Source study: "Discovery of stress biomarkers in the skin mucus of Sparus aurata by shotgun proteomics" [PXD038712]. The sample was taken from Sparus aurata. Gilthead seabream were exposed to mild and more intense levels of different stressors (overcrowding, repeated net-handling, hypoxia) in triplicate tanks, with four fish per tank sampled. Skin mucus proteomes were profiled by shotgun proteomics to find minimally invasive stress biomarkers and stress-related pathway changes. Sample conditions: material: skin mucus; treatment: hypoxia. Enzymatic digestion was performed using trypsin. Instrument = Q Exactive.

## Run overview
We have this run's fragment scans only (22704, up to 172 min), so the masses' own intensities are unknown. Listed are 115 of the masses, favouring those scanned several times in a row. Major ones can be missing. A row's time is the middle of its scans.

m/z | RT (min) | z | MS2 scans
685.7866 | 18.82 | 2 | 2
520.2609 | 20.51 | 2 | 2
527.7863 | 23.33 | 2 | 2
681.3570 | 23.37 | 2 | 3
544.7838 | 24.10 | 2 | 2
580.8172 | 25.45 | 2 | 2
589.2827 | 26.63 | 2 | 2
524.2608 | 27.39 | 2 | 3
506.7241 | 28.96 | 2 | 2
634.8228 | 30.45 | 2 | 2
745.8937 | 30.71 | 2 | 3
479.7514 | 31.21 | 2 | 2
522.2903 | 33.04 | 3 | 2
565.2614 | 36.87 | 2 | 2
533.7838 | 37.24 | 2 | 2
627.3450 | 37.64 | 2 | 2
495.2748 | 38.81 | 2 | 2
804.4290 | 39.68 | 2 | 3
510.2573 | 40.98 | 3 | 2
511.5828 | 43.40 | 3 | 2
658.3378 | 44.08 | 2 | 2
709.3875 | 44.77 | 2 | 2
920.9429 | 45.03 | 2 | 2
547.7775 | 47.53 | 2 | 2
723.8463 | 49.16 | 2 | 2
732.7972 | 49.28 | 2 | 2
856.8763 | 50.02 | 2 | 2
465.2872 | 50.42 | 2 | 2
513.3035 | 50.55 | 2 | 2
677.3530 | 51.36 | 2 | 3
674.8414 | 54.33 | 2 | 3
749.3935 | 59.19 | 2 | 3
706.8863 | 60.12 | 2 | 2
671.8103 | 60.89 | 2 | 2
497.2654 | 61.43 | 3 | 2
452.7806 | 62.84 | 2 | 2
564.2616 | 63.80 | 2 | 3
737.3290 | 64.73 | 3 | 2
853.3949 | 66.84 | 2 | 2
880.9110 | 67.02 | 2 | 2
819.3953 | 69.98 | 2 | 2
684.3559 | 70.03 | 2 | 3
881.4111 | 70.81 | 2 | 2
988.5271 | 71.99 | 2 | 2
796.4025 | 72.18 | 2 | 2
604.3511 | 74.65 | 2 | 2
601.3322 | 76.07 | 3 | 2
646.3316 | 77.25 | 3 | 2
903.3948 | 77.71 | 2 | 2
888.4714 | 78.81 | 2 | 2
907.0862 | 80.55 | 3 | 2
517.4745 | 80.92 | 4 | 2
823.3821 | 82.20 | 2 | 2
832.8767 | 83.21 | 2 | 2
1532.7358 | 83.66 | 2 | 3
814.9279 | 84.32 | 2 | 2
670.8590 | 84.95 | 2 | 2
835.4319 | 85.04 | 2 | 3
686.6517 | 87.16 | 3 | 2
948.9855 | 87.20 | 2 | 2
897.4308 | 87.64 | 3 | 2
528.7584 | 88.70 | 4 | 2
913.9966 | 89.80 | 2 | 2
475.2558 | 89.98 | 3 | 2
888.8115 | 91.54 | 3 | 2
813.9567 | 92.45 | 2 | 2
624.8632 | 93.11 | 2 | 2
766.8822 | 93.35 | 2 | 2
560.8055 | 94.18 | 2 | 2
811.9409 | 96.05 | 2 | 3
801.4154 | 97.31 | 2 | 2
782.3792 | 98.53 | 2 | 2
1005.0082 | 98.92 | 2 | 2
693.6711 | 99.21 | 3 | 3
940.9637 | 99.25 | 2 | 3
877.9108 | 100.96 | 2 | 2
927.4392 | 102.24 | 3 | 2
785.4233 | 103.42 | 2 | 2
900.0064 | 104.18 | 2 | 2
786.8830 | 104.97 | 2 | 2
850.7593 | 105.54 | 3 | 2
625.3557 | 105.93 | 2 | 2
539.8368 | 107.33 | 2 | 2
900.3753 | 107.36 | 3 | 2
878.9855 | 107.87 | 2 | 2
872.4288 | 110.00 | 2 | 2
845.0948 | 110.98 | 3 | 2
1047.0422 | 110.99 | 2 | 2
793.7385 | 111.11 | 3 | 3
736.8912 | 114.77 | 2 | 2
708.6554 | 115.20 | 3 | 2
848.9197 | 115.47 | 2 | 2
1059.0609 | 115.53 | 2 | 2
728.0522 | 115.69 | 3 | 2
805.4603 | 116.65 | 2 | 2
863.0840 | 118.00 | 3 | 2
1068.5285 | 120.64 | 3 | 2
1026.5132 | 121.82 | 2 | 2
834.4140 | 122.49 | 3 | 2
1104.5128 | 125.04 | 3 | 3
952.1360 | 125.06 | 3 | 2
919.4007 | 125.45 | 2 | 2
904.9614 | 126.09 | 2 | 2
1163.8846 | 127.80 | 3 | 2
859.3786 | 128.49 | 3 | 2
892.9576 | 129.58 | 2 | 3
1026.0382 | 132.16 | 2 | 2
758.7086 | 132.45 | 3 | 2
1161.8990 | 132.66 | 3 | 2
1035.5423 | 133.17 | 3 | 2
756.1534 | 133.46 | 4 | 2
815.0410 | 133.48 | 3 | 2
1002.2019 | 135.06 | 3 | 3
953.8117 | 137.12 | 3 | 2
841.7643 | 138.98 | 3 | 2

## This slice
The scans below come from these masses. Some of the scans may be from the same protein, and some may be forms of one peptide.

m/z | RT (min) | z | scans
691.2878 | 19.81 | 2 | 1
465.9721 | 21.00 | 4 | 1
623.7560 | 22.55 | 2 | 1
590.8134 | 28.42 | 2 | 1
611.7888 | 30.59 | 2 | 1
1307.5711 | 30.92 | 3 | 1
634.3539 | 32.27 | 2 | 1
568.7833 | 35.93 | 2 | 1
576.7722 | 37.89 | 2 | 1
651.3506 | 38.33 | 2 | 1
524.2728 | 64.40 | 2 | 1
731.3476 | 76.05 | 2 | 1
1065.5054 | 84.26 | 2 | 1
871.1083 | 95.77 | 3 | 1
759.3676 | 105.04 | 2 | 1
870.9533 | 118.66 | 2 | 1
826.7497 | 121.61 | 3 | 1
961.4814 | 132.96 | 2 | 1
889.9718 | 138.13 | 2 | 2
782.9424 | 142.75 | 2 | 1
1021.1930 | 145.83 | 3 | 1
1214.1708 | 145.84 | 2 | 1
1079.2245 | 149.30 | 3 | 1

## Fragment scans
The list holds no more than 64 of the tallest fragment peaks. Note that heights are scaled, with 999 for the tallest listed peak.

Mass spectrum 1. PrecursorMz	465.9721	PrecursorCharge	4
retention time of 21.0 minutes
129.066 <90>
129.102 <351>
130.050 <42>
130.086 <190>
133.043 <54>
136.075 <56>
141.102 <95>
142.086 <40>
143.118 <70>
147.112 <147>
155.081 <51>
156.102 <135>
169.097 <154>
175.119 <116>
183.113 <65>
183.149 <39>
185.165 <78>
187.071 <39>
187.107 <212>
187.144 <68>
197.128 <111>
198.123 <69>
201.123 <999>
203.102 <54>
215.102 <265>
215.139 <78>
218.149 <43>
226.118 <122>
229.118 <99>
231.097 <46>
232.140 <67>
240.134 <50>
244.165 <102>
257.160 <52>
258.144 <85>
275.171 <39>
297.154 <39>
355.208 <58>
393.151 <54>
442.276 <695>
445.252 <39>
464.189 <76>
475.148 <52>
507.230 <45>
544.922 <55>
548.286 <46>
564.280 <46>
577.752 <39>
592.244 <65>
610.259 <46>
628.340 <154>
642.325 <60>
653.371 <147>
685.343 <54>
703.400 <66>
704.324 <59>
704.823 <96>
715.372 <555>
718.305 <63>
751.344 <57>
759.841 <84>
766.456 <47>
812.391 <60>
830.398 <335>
Assigned peaks: 147.112 = y1 +K, 275.171 = y2 +Q, 548.286 = y4 +C[Carbamidomethyl]L, 685.343 = y5 +H, 704.324 = y11^2, 544.922 = y13^3 +PQ, 229.118 = b2 +DI, 129.102 = y1-H2O, 130.086 = y1-NH3, 257.160 = y2-H2O, 258.144 = y2-NH3, 759.841 = y12-NH3^2, 201.123 = a2, 297.154 = internal PQA, 133.043 = imm C(cam), 704.823 = y11^2 13C
Leading candidate: DIPQAEEHQQHC[Carbamidomethyl]LQK
Posterior probability: 0.90

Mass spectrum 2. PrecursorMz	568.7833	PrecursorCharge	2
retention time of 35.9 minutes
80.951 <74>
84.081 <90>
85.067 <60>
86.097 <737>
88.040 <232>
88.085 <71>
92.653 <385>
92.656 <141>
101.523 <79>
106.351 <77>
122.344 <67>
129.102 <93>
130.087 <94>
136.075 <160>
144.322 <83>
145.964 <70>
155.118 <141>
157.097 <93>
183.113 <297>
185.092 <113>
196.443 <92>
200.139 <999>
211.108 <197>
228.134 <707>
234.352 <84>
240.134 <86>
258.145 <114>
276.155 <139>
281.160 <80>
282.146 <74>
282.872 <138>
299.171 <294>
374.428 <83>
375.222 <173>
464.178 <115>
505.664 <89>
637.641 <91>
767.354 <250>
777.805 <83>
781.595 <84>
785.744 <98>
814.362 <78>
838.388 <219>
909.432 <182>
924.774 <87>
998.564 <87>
Assigned peaks: 276.155 = y2 +EK, 375.222 = y3 +V, 767.354 = y7, 838.388 = y8 +A, 909.432 = y9 +A, 228.134 = b2 +NL, 299.171 = b3 +A, 129.102 = y1-H2O, 130.087 = y1-NH3, 258.145 = y2-H2O, 211.108 = b2-NH3, 281.160 = b3-H2O, 282.146 = b3-NH3, 200.139 = a2, 84.081 = imm K-NH3, 86.097 = imm L/I, 88.040 = imm D, 136.075 = imm Y
Leading candidate: NLAAGGYDVEK
Posterior probability: 0.99

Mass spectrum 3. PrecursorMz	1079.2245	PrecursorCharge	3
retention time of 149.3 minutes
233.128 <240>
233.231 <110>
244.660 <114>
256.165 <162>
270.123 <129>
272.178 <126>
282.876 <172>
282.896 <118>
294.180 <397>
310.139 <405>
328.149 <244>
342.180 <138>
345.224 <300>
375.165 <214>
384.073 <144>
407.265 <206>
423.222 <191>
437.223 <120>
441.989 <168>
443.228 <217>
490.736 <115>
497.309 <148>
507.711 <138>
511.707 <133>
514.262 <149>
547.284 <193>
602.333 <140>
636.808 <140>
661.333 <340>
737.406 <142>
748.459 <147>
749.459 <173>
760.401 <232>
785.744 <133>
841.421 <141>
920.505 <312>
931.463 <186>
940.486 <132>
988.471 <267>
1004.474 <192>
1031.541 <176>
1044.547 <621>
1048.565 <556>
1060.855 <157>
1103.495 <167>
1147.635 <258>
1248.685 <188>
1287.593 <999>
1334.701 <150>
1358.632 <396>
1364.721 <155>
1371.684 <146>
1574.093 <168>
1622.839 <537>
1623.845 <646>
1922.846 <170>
Assigned peaks: 294.180 = y2 +FK, 407.265 = y3 +I, 748.459 = y6 +IDI, 920.505 = y8 +GD, 1048.565 = y9 +Q, 1147.635 = y10 +V, 1248.685 = y11 +T, 1622.839 = y14 +PYN, 1031.541 = y9-NH3, 423.222 = b4-H2O, 310.139 = internal PTE-H2O, 328.149 = internal PTE, 342.180 = internal PPF, 375.165 = internal PYN, 443.228 = internal PPFT, 514.262 = internal PPFTA, 661.333 = internal PPFTAF, 1623.845 = y14 13C
Leading candidate: ELPTEPPFTAFVGNLPYNTVQGDIDIIFK
Posterior probability: 0.90

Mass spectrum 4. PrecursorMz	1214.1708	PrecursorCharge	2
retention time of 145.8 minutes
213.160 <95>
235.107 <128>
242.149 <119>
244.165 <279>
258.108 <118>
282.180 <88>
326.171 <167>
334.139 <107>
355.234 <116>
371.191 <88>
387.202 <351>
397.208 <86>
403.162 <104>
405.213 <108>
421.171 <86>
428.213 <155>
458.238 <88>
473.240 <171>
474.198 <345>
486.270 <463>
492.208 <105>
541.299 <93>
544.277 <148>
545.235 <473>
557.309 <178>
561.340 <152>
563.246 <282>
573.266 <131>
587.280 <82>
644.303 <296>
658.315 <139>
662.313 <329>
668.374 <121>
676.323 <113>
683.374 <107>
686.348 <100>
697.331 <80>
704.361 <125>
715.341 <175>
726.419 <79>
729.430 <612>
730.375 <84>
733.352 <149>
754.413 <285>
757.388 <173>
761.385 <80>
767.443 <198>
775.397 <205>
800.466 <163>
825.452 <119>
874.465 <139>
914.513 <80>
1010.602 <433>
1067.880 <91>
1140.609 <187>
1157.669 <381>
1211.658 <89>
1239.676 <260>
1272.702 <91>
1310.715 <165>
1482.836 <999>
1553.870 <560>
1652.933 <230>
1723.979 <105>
Assigned peaks: 244.165 = y2 +PK, 561.340 = y5 +FAV, 729.430 = y7 +PA, 800.466 = y8 +A, 1010.602 = y10 +PI, 1157.669 = y11 +F, 1272.702 = y12 +D, 1482.836 = y14 +PI, 1553.870 = y15 +A, 1652.933 = y16 +V, 1723.979 = y17 +A, 213.160 = b2 +IV, 704.361 = b7, 775.397 = b8 +A, 874.465 = b9 +V, 282.180 = b3-H2O, 686.348 = b7-H2O, 757.388 = b8-H2O, 242.149 = internal AAV, 258.108 = internal ADA, 326.171 = internal PID, 334.139 = internal FAD, 387.202 = internal APAF, 397.208 = internal APID, 405.213 = internal VSFA, 421.171 = internal SFAD, 473.240 = internal PIDF, 486.270 = internal PAFAV, 683.374 = internal PIDFPI
Leading candidate: IVSFADAAVAPIDFPIAPAFAVPK
Posterior probability: 0.99

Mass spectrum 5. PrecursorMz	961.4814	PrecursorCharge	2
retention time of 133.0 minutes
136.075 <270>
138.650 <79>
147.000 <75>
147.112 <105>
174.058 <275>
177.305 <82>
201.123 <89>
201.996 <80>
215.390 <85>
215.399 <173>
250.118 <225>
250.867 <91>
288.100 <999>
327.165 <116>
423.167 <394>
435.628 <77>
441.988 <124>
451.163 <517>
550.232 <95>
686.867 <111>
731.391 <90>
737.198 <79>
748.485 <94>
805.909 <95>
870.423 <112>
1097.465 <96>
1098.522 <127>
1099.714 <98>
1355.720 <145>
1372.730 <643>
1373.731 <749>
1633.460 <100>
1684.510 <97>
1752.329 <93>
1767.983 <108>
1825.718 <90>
Assigned peaks: 147.112 = y1 +K, 1372.730 = y13, 686.867 = y13^2, 174.058 = b1 +[Acetyl]-M, 288.100 = b2 +N, 451.163 = b3 +Y, 550.232 = b4 +V, 423.167 = a3, 201.123 = internal SL, 327.165 = internal PGTA, 136.075 = imm Y, 1373.731 = y13 13C
Leading candidate: [Acetyl]-MNYVPGTASLIDDIDKK
Posterior probability: 0.90

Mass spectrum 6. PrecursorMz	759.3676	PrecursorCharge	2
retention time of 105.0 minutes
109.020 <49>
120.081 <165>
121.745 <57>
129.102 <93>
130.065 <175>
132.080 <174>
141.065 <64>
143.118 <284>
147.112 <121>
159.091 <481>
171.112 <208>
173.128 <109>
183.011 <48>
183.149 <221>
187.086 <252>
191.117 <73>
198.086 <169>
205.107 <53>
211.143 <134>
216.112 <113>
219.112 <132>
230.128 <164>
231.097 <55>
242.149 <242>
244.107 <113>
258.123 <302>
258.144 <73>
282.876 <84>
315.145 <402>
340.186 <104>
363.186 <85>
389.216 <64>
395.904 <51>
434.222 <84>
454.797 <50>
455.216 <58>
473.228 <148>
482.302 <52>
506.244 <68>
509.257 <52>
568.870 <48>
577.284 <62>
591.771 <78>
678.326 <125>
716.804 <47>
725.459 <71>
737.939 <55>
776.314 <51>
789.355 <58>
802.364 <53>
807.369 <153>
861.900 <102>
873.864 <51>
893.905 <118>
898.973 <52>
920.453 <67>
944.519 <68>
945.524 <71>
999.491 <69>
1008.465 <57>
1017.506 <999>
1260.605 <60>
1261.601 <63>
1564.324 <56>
Assigned peaks: 147.112 = y1 +K, 506.244 = y4 +TEE, 577.284 = y5 +A, 678.326 = y6 +T, 807.369 = y7 +E, 920.453 = y8 +I, 1017.506 = y9 +P, 509.257 = y9^2, 1260.605 = y11 +GW, 258.123 = b2 +AW, 315.145 = b3 +G, 129.102 = y1-H2O, 258.144 = y2-H2O, 789.355 = y7-H2O, 999.491 = y9-H2O, 230.128 = a2, 183.149 = internal PI-CO, 211.143 = internal PI, 216.112 = internal WG-CO, 231.097 = internal ET, 244.107 = internal WG, 340.186 = internal PIE, 159.091 = imm W, 1261.601 = y11 13C
Leading candidate: AWGWPIETATEEK
Posterior probability: 0.99

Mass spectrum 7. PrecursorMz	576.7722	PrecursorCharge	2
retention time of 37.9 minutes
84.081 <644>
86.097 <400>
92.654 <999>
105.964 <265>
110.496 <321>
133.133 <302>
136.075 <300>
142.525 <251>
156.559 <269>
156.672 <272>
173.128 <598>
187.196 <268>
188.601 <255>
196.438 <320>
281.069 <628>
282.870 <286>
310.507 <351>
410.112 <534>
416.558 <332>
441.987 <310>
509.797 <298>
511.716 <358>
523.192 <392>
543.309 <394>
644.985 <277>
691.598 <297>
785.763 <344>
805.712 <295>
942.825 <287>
Assigned peaks: 543.309 = y5, 281.069 = b2 +C[Pyro-carbamidomethyl]H, 410.112 = b3 +E, 523.192 = b4 +L, 84.081 = imm K-NH3, 86.097 = imm L/I
Leading candidate: C[Pyro-carbamidomethyl]HELSPAEVK
Posterior probability: 0.40

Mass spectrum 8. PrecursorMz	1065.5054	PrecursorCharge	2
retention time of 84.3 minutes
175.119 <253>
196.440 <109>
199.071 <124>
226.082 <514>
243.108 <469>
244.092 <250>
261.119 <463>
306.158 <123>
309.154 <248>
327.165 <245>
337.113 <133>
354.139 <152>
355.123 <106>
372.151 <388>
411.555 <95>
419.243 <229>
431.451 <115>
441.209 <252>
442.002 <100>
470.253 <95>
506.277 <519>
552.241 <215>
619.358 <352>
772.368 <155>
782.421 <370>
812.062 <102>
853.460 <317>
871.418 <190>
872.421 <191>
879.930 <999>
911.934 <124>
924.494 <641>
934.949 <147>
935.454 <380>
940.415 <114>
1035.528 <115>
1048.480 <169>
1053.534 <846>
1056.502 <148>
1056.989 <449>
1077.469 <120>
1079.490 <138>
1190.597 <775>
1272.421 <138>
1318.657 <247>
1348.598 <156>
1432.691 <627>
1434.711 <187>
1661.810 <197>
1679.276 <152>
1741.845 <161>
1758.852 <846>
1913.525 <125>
Assigned peaks: 175.119 = y1 +R, 306.158 = y2 +M, 419.243 = y3 +L, 506.277 = y4 +S, 619.358 = y5 +L, 782.421 = y6 +Y, 853.460 = y7 +A, 924.494 = y8 +A, 1053.534 = y9 +E, 1190.597 = y10 +H, 1318.657 = y11 +Q, 1432.691 = y12 +N, 1661.810 = y14 +TQ, 1758.852 = y15 +P, 879.930 = y15^2, 244.092 = b2 +[Acetyl]-SN, 372.151 = b3 +Q, 940.415 = b8, 1077.469 = b9 +H, 1348.598 = b12 +EAA, 1035.528 = y9-H2O, 772.368 = y13-NH3^2, 871.418 = y15-NH3^2, 934.949 = y16-H2O^2, 935.454 = y16-NH3^2, 226.082 = b2-H2O, 354.139 = b3-H2O, 355.123 = b3-NH3, 552.241 = b5-H2O, 1056.502 = parent-H2O^2, 1056.989 = parent-NH3^2, 243.108 = internal NQ, 309.154 = internal QPT-H2O, 327.165 = internal QPT, 441.209 = internal NQPT
Leading candidate: [Acetyl]-SNQPTQNQHEAAYLSLMR
Posterior probability: 0.99

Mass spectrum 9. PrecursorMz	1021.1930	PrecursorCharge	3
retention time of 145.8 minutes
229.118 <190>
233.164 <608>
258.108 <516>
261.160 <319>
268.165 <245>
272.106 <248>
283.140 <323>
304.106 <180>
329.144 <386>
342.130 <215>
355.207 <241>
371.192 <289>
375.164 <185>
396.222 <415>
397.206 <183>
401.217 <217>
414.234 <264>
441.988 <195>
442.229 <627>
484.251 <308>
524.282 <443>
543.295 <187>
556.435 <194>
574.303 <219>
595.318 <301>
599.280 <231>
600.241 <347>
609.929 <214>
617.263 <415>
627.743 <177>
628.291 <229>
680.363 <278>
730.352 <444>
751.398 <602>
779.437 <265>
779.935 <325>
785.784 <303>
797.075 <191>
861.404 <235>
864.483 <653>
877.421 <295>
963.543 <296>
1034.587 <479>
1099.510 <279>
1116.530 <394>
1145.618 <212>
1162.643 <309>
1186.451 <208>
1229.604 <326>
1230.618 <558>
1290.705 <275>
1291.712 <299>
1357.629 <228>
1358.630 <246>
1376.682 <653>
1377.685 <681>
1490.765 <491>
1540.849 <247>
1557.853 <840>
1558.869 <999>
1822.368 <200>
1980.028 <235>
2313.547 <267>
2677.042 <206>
Assigned peaks: 680.363 = y5, 751.398 = y6 +A, 864.483 = y7 +L, 963.543 = y8 +V, 1034.587 = y9 +A, 1162.643 = y10 +Q, 1290.705 = y11 +Q, 1557.853 = y14 +PGL, 779.437 = y14^2, 258.108 = b3 +AAD, 329.144 = b4 +A, 442.229 = b5 +L, 628.291 = b7 +AD, 1357.629 = b14, 1145.618 = y10-NH3, 1540.849 = y14-NH3, 414.234 = a5, 268.165 = internal PGL, 283.140 = internal PGQ, 371.192 = internal ADAL, 396.222 = internal PGLQ, 397.206 = internal LADP, 524.282 = internal PGLQQ, 595.318 = internal PGLQQA, 617.263 = internal PGQYGN, 779.935 = y14^2 13C, 1291.712 = y11 13C, 1358.630 = b14 13C, 1558.869 = y14 13C
Leading candidate: AADALADPGQYGNLFPGLQQAVLAEQYLK
Posterior probability: 0.90

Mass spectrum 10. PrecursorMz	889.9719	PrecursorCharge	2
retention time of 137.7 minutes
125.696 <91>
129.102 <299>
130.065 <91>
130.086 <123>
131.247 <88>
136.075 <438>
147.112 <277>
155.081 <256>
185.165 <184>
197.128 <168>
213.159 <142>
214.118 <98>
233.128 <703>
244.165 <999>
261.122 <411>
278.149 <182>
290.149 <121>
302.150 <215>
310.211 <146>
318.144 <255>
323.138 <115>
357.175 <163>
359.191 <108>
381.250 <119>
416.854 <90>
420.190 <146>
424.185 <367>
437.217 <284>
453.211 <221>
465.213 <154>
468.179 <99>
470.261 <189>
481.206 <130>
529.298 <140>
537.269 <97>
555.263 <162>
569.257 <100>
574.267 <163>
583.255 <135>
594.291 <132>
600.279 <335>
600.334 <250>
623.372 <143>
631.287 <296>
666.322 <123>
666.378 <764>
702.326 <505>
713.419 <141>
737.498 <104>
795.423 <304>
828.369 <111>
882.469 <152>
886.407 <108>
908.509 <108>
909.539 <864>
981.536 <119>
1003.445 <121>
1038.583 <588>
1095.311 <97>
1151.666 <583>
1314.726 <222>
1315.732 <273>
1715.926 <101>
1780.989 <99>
Assigned peaks: 147.112 = y1 +K, 244.165 = y2 +P, 359.191 = y3 +D, 529.298 = y5 +GL, 600.334 = y6 +A, 713.419 = y7 +I, 909.539 = y9 +PV, 1038.583 = y10 +E, 1151.666 = y11 +I, 1314.726 = y12 +Y, 302.150 = b3 +FGP, 465.213 = b4 +Y, 129.102 = y1-H2O, 130.086 = y1-NH3, 437.217 = a4, 310.211 = internal PVI, 318.144 = internal GPY, 357.175 = internal AGLD, 381.250 = internal PVIA, 424.185 = internal PYY, 481.206 = internal GPYY, 537.269 = internal PYYI, 569.257 = internal YYIE, 136.075 = imm Y, 1315.732 = y12 13C
Leading candidate: FGPYYIEPVIAGLDPK
Posterior probability: 0.99

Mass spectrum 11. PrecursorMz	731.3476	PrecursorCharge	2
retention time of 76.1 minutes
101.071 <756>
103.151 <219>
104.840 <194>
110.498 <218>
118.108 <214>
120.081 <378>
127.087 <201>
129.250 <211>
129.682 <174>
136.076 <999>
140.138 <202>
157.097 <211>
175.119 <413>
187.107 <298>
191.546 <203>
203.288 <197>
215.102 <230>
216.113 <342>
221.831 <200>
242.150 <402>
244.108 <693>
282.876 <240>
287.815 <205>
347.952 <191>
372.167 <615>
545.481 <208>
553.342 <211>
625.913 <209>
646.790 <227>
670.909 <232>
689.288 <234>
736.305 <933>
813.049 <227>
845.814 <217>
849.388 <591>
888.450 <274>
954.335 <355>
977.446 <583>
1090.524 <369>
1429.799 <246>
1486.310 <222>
Assigned peaks: 175.119 = y1 +R, 736.305 = y6, 849.388 = y7 +I, 977.446 = y8 +Q, 1090.524 = y9 +I, 244.108 = b2 +GW, 372.167 = b3 +Q, 216.113 = a2, 101.071 = imm Q
Leading candidate: GWQIQIGC[Carbamidomethyl]QTDR
Posterior probability: 0.99

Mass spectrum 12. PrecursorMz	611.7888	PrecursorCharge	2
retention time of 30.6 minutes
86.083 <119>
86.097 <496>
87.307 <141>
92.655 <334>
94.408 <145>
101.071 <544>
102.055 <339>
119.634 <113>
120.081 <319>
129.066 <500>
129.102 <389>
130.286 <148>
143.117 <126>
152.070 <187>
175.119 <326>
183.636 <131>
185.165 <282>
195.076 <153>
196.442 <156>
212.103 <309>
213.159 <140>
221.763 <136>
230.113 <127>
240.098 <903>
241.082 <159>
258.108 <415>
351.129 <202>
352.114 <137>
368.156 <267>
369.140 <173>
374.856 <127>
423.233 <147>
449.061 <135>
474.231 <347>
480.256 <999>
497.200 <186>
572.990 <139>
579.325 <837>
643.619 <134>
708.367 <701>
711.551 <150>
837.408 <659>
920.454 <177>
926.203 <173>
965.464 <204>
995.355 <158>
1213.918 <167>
Assigned peaks: -
Leading candidate: not identified

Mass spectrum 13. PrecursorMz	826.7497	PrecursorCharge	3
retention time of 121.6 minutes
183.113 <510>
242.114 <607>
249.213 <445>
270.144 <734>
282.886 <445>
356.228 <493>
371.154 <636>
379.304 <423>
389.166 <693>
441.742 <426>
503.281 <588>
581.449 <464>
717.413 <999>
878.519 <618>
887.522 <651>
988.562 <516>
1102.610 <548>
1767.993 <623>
Assigned peaks: 503.281 = y4, 717.413 = y6 +TL, 887.522 = y8 +GL, 988.562 = y9 +T, 1102.610 = y10 +N, 389.166 = b4, 356.228 = y3-H2O, 242.114 = b3-H2O, 371.154 = b4-H2O
Leading candidate: SATEVLDNFGVNENTGLTLEQVK
Posterior probability: 0.90

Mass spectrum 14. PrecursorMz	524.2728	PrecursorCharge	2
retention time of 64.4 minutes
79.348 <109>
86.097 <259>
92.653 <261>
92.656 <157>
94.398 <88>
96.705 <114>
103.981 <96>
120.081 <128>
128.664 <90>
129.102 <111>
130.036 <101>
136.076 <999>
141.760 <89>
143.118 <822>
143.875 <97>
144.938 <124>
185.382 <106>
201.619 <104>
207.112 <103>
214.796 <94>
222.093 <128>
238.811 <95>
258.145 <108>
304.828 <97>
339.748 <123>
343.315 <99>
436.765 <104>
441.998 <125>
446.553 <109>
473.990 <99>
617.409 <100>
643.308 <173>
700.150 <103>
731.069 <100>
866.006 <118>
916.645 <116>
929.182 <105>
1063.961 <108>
Assigned peaks: -
Leading candidate: no confident match

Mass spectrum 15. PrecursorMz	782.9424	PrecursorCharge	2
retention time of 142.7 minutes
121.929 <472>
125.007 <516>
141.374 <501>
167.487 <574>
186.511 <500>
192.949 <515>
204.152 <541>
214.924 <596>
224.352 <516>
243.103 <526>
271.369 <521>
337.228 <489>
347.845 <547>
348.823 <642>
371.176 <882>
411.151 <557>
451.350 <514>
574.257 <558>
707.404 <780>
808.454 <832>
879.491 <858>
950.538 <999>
Assigned peaks: 707.404 = y7, 808.454 = y8 +T, 879.491 = y9 +A, 950.538 = y10 +A, 371.176 = b4-H2O
Leading candidate: MGLSLLAATIGGGLYK
Posterior probability: 0.90

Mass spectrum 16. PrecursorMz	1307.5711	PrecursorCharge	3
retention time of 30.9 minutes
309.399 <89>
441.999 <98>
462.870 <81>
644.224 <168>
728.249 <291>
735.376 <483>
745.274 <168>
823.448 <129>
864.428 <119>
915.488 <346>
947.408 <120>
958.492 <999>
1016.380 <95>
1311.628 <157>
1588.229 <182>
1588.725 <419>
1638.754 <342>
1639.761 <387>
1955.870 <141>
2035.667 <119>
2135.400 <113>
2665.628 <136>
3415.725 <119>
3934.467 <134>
Assigned peaks: 735.376 = y6, 864.428 = y7 +E, 1311.628 = y12, 1638.754 = y15 +PTE, 1955.870 = y18 +STE, 1588.229 = y31^2, 644.224 = b6, 745.274 = b7 +T, 728.249 = b7-NH3, 1588.725 = y31^2 13C, 1639.761 = y15 13C
Leading candidate: NDDNNATPAEGGTTTTTTTTSTEPTEASSTTEPEQHPK via the M+1 peak
Posterior probability: 0.60

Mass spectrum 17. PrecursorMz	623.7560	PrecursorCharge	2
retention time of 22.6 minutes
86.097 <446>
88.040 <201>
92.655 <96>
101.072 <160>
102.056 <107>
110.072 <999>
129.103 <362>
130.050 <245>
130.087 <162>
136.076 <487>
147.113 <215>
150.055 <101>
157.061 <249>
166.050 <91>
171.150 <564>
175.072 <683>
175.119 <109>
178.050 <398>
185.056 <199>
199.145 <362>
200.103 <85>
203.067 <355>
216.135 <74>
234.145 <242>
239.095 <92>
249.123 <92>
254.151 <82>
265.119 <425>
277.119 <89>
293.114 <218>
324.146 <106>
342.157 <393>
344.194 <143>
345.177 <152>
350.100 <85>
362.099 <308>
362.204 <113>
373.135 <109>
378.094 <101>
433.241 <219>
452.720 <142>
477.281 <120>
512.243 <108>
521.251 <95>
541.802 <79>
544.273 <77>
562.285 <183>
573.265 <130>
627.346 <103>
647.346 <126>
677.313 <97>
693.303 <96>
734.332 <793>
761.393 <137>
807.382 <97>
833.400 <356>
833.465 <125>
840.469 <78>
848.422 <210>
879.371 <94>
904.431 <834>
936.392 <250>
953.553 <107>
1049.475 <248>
Assigned peaks: -
Leading candidate: no reliable match
Seems to contain ions of: YELGRPPANTK/2 at m/z 623.33, with 147.113 = y1, 293.114 = b2, 362.204 = y3, 433.241 = y4, 627.346 = y6, 840.469 = y8, 953.553 = y9

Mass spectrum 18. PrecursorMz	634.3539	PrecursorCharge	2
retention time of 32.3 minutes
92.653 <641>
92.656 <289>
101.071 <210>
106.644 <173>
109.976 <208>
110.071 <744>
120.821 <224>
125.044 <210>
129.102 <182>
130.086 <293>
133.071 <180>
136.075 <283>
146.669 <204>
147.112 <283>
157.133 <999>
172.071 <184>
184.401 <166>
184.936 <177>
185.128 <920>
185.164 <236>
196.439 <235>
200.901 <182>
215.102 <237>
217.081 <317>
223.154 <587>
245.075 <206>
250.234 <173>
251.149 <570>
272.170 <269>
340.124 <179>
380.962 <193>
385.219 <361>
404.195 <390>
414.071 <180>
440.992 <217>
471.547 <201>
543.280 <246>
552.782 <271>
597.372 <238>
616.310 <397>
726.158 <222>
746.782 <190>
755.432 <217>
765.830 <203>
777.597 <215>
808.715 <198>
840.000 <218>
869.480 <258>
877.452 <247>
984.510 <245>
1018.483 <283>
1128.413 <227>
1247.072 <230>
Assigned peaks: 147.112 = y1 +K, 385.219 = y3 +HT, 597.372 = y5 +LV, 755.432 = y7 +GT, 869.480 = y8 +N, 984.510 = y9 +D, 185.128 = b2 +AL, 129.102 = y1-H2O, 130.086 = y1-NH3, 552.782 = b11-NH3^2, 157.133 = a2, 110.071 = imm H
Leading candidate: ALVDNGTLVHTK
Posterior probability: 0.99

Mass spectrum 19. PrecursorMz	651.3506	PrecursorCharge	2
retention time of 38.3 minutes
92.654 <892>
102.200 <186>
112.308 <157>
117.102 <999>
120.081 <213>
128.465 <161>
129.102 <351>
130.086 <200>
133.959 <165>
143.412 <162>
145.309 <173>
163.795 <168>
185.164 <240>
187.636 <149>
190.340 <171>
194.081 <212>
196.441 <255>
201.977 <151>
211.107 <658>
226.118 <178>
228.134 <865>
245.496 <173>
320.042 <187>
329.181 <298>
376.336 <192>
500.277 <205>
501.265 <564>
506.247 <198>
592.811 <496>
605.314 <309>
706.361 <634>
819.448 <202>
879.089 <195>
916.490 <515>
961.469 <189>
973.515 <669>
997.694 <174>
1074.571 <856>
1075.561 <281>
Assigned peaks: -
Leading candidate: unidentified

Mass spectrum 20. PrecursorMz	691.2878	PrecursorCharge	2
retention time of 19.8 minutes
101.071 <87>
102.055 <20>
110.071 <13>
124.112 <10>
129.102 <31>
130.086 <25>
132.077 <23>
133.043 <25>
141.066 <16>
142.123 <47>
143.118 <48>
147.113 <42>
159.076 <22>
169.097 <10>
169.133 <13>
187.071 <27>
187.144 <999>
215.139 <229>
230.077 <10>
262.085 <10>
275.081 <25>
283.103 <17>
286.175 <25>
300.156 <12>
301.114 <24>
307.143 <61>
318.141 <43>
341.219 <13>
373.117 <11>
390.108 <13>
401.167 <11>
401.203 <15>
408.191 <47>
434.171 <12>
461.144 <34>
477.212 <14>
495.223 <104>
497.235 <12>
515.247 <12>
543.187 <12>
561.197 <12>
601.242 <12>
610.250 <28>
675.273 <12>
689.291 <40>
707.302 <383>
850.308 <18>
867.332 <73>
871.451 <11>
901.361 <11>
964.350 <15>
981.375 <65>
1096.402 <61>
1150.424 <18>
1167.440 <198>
Assigned peaks: 147.113 = y1 +K, 307.143 = y2 +C[Carbamidomethyl], 408.191 = y3 +T, 495.223 = y4 +S, 610.250 = y5 +D, 707.302 = y6 +P, 867.332 = y7 +C[Carbamidomethyl], 434.171 = y7^2, 981.375 = y8 +N, 1096.402 = y9 +D, 1167.440 = y10 +A, 215.139 = b2 +TI, 286.175 = b3 +A, 401.203 = b4 +D, 515.247 = b5 +N, 675.273 = b6 +C[Carbamidomethyl], 129.102 = y1-H2O, 130.086 = y1-NH3, 477.212 = y4-H2O, 689.291 = y6-H2O, 850.308 = y7-NH3, 964.350 = y8-NH3, 497.235 = b5-H2O, 187.144 = a2, 159.076 = internal AD-CO, 187.071 = internal AD, 230.077 = internal DN, 262.085 = internal TC[Carbamidomethyl], 275.081 = internal NC[Carbamidomethyl], 300.156 = internal IAD, 301.114 = internal ADN, 373.117 = internal C[Carbamidomethyl]PD, 390.108 = internal DNC[Carbamidomethyl], 401.167 = internal PDST, 461.144 = internal ADNC[Carbamidomethyl], 561.197 = internal PDSTC[Carbamidomethyl], 133.043 = imm C(cam)
Leading candidate: TIADNC[Carbamidomethyl]PDSTC[Carbamidomethyl]K
Posterior probability: 0.99

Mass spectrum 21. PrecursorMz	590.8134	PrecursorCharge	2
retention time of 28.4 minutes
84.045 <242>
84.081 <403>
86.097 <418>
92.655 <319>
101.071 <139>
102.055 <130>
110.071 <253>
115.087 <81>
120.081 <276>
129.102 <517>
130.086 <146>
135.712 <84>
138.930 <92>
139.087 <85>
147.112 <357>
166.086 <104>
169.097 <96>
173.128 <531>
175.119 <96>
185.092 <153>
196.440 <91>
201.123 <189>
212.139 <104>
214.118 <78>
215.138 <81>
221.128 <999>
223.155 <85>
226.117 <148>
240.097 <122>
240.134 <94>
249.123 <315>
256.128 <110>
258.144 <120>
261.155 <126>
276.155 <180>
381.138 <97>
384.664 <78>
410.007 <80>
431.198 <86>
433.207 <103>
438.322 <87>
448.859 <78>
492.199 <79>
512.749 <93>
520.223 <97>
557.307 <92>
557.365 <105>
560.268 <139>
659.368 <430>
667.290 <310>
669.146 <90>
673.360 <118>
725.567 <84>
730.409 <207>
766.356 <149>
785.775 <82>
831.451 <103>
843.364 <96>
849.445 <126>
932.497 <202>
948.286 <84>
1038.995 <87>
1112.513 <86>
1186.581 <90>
Assigned peaks: 147.112 = y1 +K, 261.155 = y2 +N, 659.368 = y6, 730.409 = y7 +A, 831.451 = y8 +T, 932.497 = y9 +T, 249.123 = b2 +TF, 129.102 = y1-H2O, 130.086 = y1-NH3, 433.207 = b4-H2O, 221.128 = a2, 84.081 = imm K-NH3, 120.081 = imm F
Leading candidate: TFTTAPTTVNK
Posterior probability: 0.99

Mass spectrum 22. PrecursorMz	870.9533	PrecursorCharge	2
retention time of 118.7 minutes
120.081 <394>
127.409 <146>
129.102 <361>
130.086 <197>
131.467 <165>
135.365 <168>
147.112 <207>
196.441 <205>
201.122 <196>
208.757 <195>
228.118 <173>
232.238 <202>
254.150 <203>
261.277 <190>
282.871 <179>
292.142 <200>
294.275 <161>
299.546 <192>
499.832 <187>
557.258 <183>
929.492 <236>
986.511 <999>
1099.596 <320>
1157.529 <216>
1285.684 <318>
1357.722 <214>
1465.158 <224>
Assigned peaks: 147.112 = y1 +K, 929.492 = y8, 986.511 = y9 +G, 1099.596 = y10 +L, 1285.684 = y11 +W, 254.150 = b3 +VGP, 130.086 = y1-NH3, 129.102 = a2
Leading candidate: VGPMAWLGPQTDEVIK
Posterior probability: 0.90

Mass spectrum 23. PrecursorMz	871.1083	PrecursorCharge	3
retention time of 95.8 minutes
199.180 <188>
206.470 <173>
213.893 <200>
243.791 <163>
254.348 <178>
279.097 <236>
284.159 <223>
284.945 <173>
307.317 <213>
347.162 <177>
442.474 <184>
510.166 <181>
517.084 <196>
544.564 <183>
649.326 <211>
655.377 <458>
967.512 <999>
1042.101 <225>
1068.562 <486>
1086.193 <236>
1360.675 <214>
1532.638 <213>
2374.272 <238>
Assigned peaks: 655.377 = y6, 967.512 = y9 +PSQ, 1068.562 = y10 +T, 279.097 = b2 +YD, 284.159 = internal SPV
Leading candidate: YDIPATPAAASPVMSATPSQPLNSPK
Posterior probability: 0.60

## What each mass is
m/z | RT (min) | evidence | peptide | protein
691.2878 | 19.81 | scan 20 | TIADNC[Carbamidomethyl]PDSTC[Carbamidomethyl]K | ctnna1
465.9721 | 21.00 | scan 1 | DIPQAEEHQQHC[Carbamidomethyl]LQK | SNX5
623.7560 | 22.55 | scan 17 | unknown | -
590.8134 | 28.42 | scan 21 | TFTTAPTTVNK | Hephaestin (A0A671YT73)
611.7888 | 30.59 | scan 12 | unknown | -
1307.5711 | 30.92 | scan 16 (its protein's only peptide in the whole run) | NDDNNATPAEGGTTTTTTTTSTEPTEASSTTEPEQHPK via the M+1 peak (uncertain) | TCERG1, if the peptide is right (rests on one peptide)
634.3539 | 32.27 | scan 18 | ALVDNGTLVHTK | Histone H1 (A0A671VCQ7)
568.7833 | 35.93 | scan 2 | NLAAGGYDVEK | Histone H1 (A0A671VCQ7)
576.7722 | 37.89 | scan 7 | C[Pyro-carbamidomethyl]HELSPAEVK (only a guess) | TES, if the peptide is right
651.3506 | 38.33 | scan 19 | unknown | -
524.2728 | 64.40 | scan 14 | unknown | -
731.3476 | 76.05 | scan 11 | GWQIQIGC[Carbamidomethyl]QTDR | Si:ch211-210b2.2 (A0A671TIB5)
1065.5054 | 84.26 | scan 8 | [Acetyl]-SNQPTQNQHEAAYLSLMR | Si:ch211-210b2.2 (A0A671TIB5)
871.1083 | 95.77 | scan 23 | YDIPATPAAASPVMSATPSQPLNSPK (uncertain) | hcfc1a, if the peptide is right
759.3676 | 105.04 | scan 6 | AWGWPIETATEEK | Si:ch211-210b2.2 (A0A671TIB5)
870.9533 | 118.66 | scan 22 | VGPMAWLGPQTDEVIK | FECH
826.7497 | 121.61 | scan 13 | SATEVLDNFGVNENTGLTLEQVK | ATP2A3
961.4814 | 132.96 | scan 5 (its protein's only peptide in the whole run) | [Acetyl]-MNYVPGTASLIDDIDKK | LSM1 (rests on one peptide)
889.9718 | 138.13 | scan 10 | FGPYYIEPVIAGLDPK | PSMB3
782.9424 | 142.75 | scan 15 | MGLSLLAATIGGGLYK | Si:ch211-210b2.2 (A0A671TIB5)
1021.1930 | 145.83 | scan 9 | AADALADPGQYGNLFPGLQQAVLAEQYLK | Coatomer subunit beta' (A0A671W6E6)
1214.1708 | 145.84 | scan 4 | IVSFADAAVAPIDFPIAPAFAVPK | ACAT1
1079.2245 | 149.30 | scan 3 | ELPTEPPFTAFVGNLPYNTVQGDIDIIFK | EIF4H

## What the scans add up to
- Scans 2 and 18: 2 peptides of Histone H1 (A0A671VCQ7). These scans cover residues 57-67 and 78-89 of its 191 residues.
- Scans 6, 8, 11 and 15: 4 peptides of Si:ch211-210b2.2 (LOC115569421, A0A671TIB5). These scans cover residues 2-19, 393-408, 574-585 and 890-902 of its 918 residues.